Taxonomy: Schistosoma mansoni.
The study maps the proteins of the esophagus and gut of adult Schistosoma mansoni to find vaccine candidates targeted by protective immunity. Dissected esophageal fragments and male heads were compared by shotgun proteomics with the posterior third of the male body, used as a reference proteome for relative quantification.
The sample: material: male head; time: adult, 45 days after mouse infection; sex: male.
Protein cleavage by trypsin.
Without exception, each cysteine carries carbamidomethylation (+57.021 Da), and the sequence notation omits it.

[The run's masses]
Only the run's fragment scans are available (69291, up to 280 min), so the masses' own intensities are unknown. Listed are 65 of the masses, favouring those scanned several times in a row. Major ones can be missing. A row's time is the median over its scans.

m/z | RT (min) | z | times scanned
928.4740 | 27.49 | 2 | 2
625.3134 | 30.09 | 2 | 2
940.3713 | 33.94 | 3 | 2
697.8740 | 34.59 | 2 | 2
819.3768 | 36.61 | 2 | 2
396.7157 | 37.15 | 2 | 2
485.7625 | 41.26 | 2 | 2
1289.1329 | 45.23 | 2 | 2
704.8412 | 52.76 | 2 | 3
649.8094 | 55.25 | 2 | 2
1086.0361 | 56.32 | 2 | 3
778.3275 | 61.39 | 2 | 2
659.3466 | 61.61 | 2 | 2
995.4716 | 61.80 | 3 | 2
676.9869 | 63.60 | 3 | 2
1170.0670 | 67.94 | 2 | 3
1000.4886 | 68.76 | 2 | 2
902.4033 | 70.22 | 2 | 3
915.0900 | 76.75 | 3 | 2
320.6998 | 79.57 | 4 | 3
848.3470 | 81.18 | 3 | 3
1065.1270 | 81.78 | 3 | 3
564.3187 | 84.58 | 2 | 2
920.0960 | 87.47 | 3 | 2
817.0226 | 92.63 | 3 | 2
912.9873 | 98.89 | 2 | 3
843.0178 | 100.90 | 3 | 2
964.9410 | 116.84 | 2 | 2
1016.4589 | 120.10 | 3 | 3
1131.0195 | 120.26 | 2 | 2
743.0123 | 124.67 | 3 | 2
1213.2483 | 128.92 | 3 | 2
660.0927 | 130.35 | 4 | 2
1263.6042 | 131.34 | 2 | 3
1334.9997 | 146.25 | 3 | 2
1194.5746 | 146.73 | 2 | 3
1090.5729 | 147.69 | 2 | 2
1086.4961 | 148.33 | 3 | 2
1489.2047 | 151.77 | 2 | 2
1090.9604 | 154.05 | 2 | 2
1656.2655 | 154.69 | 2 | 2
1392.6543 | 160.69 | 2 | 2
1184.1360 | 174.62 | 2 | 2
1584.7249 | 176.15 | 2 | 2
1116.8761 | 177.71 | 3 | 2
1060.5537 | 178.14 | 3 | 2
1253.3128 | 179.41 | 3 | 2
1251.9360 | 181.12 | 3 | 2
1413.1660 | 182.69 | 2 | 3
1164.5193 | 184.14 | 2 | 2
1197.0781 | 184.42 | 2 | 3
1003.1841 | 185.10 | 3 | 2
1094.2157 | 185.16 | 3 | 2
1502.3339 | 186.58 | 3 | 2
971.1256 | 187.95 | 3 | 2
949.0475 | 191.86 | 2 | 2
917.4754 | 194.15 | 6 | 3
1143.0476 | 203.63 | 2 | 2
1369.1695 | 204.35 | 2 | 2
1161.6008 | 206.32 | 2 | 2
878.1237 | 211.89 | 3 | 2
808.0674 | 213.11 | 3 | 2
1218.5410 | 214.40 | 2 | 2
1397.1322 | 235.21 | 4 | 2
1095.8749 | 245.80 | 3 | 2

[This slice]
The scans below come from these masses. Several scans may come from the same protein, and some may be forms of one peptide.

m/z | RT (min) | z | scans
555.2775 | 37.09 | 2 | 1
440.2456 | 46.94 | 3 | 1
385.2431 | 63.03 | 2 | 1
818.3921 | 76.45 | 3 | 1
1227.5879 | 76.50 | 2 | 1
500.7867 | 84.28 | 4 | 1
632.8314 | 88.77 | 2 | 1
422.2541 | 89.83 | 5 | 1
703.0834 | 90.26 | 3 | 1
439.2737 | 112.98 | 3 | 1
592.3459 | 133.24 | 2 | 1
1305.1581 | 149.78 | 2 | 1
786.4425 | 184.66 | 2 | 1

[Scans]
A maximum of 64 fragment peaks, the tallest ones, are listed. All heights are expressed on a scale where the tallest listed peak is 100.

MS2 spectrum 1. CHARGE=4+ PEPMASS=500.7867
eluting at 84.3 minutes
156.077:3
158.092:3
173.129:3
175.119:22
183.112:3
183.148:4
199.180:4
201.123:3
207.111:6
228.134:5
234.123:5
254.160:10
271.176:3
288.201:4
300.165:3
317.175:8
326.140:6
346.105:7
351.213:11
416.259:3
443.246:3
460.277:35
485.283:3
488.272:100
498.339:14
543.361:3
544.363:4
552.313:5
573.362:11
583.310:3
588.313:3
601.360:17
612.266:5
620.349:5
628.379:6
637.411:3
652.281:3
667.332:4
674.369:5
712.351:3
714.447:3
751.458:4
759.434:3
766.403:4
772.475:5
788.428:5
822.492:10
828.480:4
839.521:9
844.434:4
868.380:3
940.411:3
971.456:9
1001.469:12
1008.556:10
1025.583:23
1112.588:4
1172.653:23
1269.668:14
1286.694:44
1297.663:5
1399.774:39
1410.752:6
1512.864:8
Peptide candidates:
#1 RPPHILNFGEANRPLLR (near certain, 99%)
Assignments:
- y1, 175.119
- y2, 288.201
- y4, 498.339
- y7, 839.521
- y9, 1025.583
- y10, 1172.653
- y11, 1286.694
- y12, 1399.774
- y13, 1512.864
- b2, 254.160
- b3, 351.213
- b4, 488.272
- b5, 601.360
- b5³⁺, 201.123
- b6, 714.447
- b7, 828.480
- y1-NH3, 158.092
- y2-NH3, 271.176
- y5-NH3, 637.411
- y6-NH3, 751.458
- y7-NH3, 822.492
- y9-NH3, 1008.556
- y11-NH3, 1269.668
- a4, 460.277
- a5, 573.362
- internal LN, 228.134

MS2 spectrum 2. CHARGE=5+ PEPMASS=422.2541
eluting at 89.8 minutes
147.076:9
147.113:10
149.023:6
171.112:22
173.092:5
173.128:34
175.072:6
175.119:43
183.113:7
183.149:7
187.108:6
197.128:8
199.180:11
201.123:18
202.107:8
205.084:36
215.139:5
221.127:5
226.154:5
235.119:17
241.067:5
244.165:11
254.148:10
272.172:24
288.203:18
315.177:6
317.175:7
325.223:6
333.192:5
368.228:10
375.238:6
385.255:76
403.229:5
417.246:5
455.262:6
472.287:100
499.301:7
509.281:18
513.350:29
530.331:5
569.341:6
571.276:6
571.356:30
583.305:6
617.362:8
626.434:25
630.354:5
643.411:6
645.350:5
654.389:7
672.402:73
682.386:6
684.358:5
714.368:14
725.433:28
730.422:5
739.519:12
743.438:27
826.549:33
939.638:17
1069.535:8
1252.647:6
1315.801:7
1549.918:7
Peptide candidates:
#1 VSSGVKPHTFQLSLLKPIR (near certain, 99%)
Assignments:
- y1, 175.119
- y2, 288.203
- y3, 385.255
- y4, 513.350
- y5, 626.434
- y6, 739.519
- y7, 826.549
- y8, 939.638
- y11, 1315.801
- y13, 1549.918
- b2, 187.108
- y3-NH3, 368.228
- internal VKP, 325.223
Probably co-isolated: VATVSLPR/2 at m/z 421.76, with b2 171.112, y2 272.172, y4 472.287, y5 571.356, y6 672.402, y7 743.438

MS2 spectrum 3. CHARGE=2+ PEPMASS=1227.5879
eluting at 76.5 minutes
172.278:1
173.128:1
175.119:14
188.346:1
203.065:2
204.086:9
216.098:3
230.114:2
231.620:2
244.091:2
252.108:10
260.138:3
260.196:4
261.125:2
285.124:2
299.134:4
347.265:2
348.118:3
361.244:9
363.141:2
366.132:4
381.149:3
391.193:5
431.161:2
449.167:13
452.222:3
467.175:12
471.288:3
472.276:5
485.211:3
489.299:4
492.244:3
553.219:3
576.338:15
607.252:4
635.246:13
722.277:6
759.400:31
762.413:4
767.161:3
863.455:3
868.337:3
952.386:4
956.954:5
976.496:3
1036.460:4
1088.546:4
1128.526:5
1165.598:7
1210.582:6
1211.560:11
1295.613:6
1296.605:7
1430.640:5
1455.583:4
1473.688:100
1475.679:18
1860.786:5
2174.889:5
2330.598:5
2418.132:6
Peptide candidates:
#1 HNEVNTNSNLQNSLEPAVESTR via the M+1 peak (likely, 70%)
Assignments:
- y1, 175.119
- y4, 492.244
- y7, 759.400
- y10, 1088.546
- b2, 252.108
- b3, 381.149
- b3-H2O, 363.141

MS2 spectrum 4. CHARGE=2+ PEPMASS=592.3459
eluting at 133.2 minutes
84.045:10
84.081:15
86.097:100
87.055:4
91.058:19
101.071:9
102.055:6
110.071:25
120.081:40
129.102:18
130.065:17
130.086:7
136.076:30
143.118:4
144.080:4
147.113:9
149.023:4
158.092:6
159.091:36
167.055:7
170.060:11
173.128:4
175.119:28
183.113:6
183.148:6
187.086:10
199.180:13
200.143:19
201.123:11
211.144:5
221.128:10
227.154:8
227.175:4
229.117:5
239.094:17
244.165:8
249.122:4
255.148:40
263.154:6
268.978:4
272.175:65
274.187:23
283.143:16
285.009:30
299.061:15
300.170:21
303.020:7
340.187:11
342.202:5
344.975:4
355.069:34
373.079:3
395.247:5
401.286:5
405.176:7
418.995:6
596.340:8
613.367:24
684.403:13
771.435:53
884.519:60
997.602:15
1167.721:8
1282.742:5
Peptide candidates:
#1 WLISAPLEVR (near certain, 99%)
Assignments:
- y1, 175.119
- y2, 274.187
- y5, 613.367
- y6, 684.403
- y7, 771.435
- y8, 884.519
- y9, 997.602
- b2, 300.170
- y1-NH3, 158.092
- y5-NH3, 596.340
- b3-H2O, 395.247
- a2, 272.175
- internal IS-CO, 173.128
- internal IS-H2O, 183.113
- internal PL-CO, 183.148
- internal LI-CO, 199.180
- internal IS, 201.123
- internal PL, 211.144
- internal LI, 227.175
- internal EV, 229.117
- internal PLE, 340.187
- internal LEV, 342.202
- imm. E-H2O, 84.045
- imm. L/I, 86.097
- imm. E, 102.055
- imm. W, 159.091

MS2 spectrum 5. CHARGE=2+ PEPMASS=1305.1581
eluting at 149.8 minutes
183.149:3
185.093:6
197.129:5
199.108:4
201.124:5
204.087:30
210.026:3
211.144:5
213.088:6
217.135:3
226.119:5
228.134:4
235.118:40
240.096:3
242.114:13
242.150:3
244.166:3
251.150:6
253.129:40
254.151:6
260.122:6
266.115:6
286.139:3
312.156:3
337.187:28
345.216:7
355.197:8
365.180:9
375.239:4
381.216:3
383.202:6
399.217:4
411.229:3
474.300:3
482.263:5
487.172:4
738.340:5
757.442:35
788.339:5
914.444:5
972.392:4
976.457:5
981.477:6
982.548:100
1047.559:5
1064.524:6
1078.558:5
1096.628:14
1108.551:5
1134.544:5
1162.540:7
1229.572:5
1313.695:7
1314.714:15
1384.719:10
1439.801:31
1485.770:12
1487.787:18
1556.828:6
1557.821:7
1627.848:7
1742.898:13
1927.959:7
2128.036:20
Peptide candidates:
#1 EGPVVNSNANAATASMIPQPWVTVR (very likely, 90%)
Assignments:
- y3, 375.239
- y4, 474.300
- y6, 757.442
- y8, 982.548
- y11, 1313.695
- y12, 1384.719
- y13, 1485.770
- y14, 1556.828
- y15, 1627.848
- y20, 2128.036
- y20²⁺, 1064.524
- b5, 482.263
- b3-H2O, 266.115
- b4-H2O, 365.180
- internal TAS-H2O, 242.114
- internal TAS, 260.122
- internal PWV, 383.202
- y14 13C, 1557.821

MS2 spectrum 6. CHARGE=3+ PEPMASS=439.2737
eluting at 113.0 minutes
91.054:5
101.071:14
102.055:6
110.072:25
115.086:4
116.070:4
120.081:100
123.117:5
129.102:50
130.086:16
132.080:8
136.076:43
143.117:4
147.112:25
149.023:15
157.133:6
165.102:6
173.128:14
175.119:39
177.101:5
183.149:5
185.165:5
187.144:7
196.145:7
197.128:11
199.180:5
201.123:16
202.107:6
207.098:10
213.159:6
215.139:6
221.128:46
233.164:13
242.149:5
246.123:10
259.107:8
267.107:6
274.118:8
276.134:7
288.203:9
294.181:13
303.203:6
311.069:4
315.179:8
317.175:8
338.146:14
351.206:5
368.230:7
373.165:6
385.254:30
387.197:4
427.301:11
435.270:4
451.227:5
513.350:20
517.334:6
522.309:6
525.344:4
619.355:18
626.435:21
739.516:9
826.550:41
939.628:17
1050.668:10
Against scan 2, the neutral mass is about 791.43 Da lighter. Recurring here: scan 2's y1, y2, y3, y4, y5, y6, y7 and y8.
Peptide candidates:
#1 TFQLSLLKPIR (near certain, 99%)
Assignments:
- y1, 175.119
- y2, 288.203
- y3, 385.254
- y4, 513.350
- y5, 626.435
- y6, 739.516
- y7, 826.550
- y8, 939.628
- y3-NH3, 368.230
- y9-NH3, 1050.668
- y9-H2O²⁺, 525.344
- a2, 221.128
- internal LS-CO, 173.128
- internal LS, 201.123
- internal QL, 242.149
- internal FQ, 276.134
- imm. Q, 101.071
- imm. F, 120.081

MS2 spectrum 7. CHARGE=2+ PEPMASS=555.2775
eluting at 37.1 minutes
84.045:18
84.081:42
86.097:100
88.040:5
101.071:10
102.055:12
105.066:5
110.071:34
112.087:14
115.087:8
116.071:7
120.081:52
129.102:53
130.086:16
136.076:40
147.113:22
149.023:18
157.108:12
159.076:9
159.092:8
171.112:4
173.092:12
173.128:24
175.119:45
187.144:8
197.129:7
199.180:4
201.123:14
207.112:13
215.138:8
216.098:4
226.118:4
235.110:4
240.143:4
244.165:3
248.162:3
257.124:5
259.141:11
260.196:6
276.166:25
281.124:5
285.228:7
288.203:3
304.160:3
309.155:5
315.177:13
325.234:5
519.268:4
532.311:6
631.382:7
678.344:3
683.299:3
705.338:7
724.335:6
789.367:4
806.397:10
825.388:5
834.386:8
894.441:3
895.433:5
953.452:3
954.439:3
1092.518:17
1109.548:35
Peptide candidates:
#1 RQFSWETR (near certain, 99%)
Assignments:
- y1, 175.119
- y2, 276.166
- y6, 825.388
- y7, 953.452
- b4, 519.268
- b5, 705.338
- b6, 834.386
- y1-H2O, 157.108
- y2-NH3, 259.141
- a6, 806.397
- precursor, 1109.548
- imm. E-H2O, 84.045
- imm. Q, 101.071
- imm. E, 102.055
- imm. R-NH3, 112.087
- imm. F, 120.081
- imm. W, 159.092

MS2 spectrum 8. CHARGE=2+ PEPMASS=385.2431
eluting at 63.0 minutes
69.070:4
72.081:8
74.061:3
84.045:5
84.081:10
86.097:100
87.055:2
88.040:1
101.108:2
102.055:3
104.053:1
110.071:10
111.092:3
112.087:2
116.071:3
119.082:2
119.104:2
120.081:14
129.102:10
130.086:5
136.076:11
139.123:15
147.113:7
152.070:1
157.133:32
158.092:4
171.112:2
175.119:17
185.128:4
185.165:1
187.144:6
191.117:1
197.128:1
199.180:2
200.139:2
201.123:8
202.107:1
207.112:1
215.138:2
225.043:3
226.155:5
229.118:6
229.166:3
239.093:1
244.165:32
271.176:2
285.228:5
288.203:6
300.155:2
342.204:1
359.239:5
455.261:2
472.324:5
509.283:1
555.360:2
Peptide candidates:
#1 AIDLIPK (long shot, 35%)
Assignments:
- y1, 147.113
- y2, 244.165
- b2, 185.128
- b3, 300.155
- y1-H2O, 129.102
- y1-NH3, 130.086
- y2-H2O, 226.155
- a2, 157.133
- internal ID-CO, 201.123
- internal ID, 229.118
- internal IDL, 342.204
- imm. K-NH3, 84.081
- imm. L/I, 86.097
- imm. D, 88.040
- imm. K, 101.108

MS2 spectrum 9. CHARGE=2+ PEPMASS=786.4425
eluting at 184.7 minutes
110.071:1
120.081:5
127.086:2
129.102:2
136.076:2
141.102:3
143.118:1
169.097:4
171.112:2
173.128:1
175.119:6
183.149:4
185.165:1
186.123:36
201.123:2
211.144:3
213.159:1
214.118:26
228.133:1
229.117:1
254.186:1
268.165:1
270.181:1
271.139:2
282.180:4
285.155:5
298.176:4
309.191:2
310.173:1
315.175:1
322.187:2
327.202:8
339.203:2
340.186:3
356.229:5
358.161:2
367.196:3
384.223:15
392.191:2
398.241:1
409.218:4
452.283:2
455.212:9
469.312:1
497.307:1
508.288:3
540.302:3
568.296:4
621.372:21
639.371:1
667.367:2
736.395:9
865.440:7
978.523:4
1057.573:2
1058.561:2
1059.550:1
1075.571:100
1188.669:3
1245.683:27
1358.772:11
Peptide candidates:
#1 NVIGIPLEDLVSFR (near certain, 99%)
Assignments:
- y1, 175.119
- y2, 322.187
- y3, 409.218
- y4, 508.288
- y5, 621.372
- y6, 736.395
- y7, 865.440
- y8, 978.523
- y9, 1075.571
- y10, 1188.669
- y11, 1245.683
- y12, 1358.772
- b2, 214.118
- b3, 327.202
- b4, 384.223
- b5, 497.307
- y3-NH3, 392.191
- y9-H2O, 1057.573
- b3-H2O, 309.191
- b3-NH3, 310.173
- b4-NH3, 367.196
- a2, 186.123
- a4, 356.229
- a5, 469.312
- internal IG-CO, 143.118
- internal IG, 171.112
- internal IP-CO, 183.149
- internal VI-CO, 185.165
- internal DL-CO, 201.123
- internal IP, 211.144
- internal VI, 213.159
- internal DL, 229.117
- internal GIP, 268.165
- internal VIG, 270.181
- internal PLE, 340.186
- internal LED, 358.161
- internal PLED, 455.212
- internal PLEDL, 568.296
- internal PLEDLV, 667.367
- imm. F, 120.081

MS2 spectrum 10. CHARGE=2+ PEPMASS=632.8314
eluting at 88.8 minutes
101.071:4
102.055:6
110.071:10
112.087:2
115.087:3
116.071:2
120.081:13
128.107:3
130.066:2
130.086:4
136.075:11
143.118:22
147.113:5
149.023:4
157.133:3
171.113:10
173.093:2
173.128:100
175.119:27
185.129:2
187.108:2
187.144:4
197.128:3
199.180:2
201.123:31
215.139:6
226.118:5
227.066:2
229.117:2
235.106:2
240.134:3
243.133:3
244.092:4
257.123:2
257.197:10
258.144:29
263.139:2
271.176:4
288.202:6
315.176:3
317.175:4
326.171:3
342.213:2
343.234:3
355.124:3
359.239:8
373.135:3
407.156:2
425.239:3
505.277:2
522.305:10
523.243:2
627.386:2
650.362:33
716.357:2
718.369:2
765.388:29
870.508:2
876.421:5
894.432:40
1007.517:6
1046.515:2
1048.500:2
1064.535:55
Peptide candidates:
#1 SLGLEDQYAIR (near certain, 99%)
Assignments:
- y1, 175.119
- y2, 288.202
- y3, 359.239
- y4, 522.305
- y5, 650.362
- y6, 765.388
- y7, 894.432
- y8, 1007.517
- y9, 1064.535
- b2, 201.123
- b3, 258.144
- y2-NH3, 271.176
- y3-NH3, 342.213
- y4-NH3, 505.277
- y5-NH3²⁺, 317.175
- y7-H2O, 876.421
- y9-H2O, 1046.515
- b3-H2O, 240.134
- a2, 173.128
- internal LG-CO, 143.118
- internal AI-CO, 157.133
- internal LG, 171.113
- internal AI, 185.129
- internal LE-CO, 215.139
- internal YA, 235.106
- internal LE, 243.133
- internal DQ, 244.092
- internal EDQ-H2O, 355.124
- internal EDQ, 373.135
- internal DQY, 407.156
- imm. Q, 101.071
- imm. E, 102.055
- imm. R-NH3, 112.087
- imm. Y, 136.075

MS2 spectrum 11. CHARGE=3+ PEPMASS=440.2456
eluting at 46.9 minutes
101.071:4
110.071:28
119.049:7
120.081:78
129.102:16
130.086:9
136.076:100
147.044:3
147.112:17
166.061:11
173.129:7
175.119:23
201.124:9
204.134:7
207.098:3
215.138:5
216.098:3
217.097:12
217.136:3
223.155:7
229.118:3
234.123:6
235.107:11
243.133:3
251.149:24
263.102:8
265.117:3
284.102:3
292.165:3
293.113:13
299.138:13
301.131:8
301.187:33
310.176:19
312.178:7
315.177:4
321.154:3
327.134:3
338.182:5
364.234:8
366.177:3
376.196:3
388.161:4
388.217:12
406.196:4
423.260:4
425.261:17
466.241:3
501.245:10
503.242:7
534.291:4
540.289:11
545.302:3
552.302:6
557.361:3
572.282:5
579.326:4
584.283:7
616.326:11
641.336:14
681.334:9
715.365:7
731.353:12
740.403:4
Peptide candidates:
#1 IHISQVTDLHR (near certain, 99%)
Assignments:
- y1, 175.119
- y2, 312.178
- y3, 425.261
- y4, 540.289
- y5, 641.336
- y6, 740.403
- b2, 251.149
- b3, 364.234
- b5, 579.326
- a2, 223.155
- internal HIS, 338.182
- internal DLH, 366.177
- internal HISQ, 466.241
- imm. Q, 101.071
- imm. H, 110.071

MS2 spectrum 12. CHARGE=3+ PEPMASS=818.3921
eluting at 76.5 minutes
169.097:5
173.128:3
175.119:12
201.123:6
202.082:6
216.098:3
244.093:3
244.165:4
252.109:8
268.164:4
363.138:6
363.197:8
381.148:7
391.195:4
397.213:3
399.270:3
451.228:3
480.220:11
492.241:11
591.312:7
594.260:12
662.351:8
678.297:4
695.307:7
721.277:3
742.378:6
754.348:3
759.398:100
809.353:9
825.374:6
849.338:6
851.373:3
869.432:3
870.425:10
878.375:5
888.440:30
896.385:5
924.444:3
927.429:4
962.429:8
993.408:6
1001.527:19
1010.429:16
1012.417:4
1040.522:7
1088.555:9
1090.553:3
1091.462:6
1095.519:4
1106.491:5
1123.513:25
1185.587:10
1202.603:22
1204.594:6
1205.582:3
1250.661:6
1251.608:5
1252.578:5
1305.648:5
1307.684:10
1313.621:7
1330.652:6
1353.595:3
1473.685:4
Peptide candidates:
#1 HNEVNTNSNLQNSLEPAVESTR (near certain, 99%)
Assignments:
- y1, 175.119
- y3, 363.197
- y4, 492.241
- y5, 591.312
- y6, 662.351
- y7, 759.398
- y8, 888.440
- y9, 1001.527
- y10, 1088.555
- y11, 1202.603
- y12, 1330.652
- b2, 252.109
- b3, 381.148
- b4, 480.220
- b5, 594.260
- b6, 695.307
- b7, 809.353
- b8, 896.385
- b9, 1010.429
- b10, 1123.513
- y7-NH3, 742.378
- y8-H2O, 870.425
- y11-NH3, 1185.587
- y12-NH3, 1313.621
- b3-H2O, 363.138
- b8-H2O, 878.375
- b9-NH3, 993.408
- b10-NH3, 1106.491
- a10, 1095.519
- internal PA, 169.097
- internal SL-CO, 173.128
- internal SL, 201.123
- internal NS, 202.082
- internal NT, 216.098
- internal NE, 244.093
- internal PAV, 268.164

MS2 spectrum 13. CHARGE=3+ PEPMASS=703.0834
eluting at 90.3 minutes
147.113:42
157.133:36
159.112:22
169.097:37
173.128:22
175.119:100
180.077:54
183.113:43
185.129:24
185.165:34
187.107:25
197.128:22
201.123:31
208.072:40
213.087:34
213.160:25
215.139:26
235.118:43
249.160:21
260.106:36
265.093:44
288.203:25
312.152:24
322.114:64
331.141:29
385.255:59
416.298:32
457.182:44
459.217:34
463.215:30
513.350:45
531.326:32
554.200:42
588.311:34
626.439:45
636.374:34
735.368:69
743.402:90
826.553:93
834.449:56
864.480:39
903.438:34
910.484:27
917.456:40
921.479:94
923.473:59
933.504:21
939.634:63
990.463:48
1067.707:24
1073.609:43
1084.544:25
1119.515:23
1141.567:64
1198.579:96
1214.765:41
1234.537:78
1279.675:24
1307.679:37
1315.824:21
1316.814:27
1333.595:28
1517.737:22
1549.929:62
Same neutral mass as scan 2, in a different charge state and at about the same time. The peaks in common include scan 2's y2, y3, y4, y5, y7, y8, y11 and y13.
Peptide candidates:
#1 VSSGVKPHTFQLSLLKPIR (near certain, 99%)
Assignments:
- y1, 175.119
- y2, 288.203
- y3, 385.255
- y4, 513.350
- y5, 626.439
- y7, 826.553
- y8, 939.634
- y9, 1067.707
- y10, 1214.765
- y11, 1315.824
- y13, 1549.929
- b2, 187.107
- b2-H2O, 169.097
- a2, 159.112

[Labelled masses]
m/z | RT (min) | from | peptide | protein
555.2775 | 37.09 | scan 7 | RQFSWETR | HTH La-type RNA-binding domain-containing protein (A0A3Q0KF80)
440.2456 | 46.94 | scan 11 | IHISQVTDLHR | HTH La-type RNA-binding domain-containing protein (A0A3Q0KF80)
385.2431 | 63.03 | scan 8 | AIDLIPK (only a guess) | HTH La-type RNA-binding domain-containing protein (A0A3Q0KF80), if the peptide is right
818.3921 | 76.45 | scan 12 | HNEVNTNSNLQNSLEPAVESTR | HTH La-type RNA-binding domain-containing protein (A0A3Q0KF80)
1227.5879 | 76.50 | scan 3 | HNEVNTNSNLQNSLEPAVESTR via the M+1 peak (uncertain) | HTH La-type RNA-binding domain-containing protein (A0A3Q0KF80), if the peptide is right
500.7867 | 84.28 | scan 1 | RPPHILNFGEANRPLLR | HTH La-type RNA-binding domain-containing protein (A0A3Q0KF80)
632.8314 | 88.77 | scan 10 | SLGLEDQYAIR | HTH La-type RNA-binding domain-containing protein (A0A3Q0KF80)
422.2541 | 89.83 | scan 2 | VSSGVKPHTFQLSLLKPIR | HTH La-type RNA-binding domain-containing protein (A0A3Q0KF80)
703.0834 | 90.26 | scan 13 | VSSGVKPHTFQLSLLKPIR | HTH La-type RNA-binding domain-containing protein (A0A3Q0KF80)
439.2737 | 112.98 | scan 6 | TFQLSLLKPIR | HTH La-type RNA-binding domain-containing protein (A0A3Q0KF80)
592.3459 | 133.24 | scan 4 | WLISAPLEVR | HTH La-type RNA-binding domain-containing protein (A0A3Q0KF80)
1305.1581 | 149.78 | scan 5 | EGPVVNSNANAATASMIPQPWVTVR | HTH La-type RNA-binding domain-containing protein (A0A3Q0KF80)
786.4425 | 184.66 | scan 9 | NVIGIPLEDLVSFR | HTH La-type RNA-binding domain-containing protein (A0A3Q0KF80)

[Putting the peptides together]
- Scans 1, 2, 4, 5, 6, 7, 9, 10, 11, 12 and 13: 10 peptides of HTH La-type RNA-binding domain-containing protein (A0A3Q0KF80). These scans cover residues 17-33, 54-78, 157-175, 216-225, 251-258, 316-340, 349-359 and 489-510 of its 519 residues. Scans 3 and 8 may belong here too.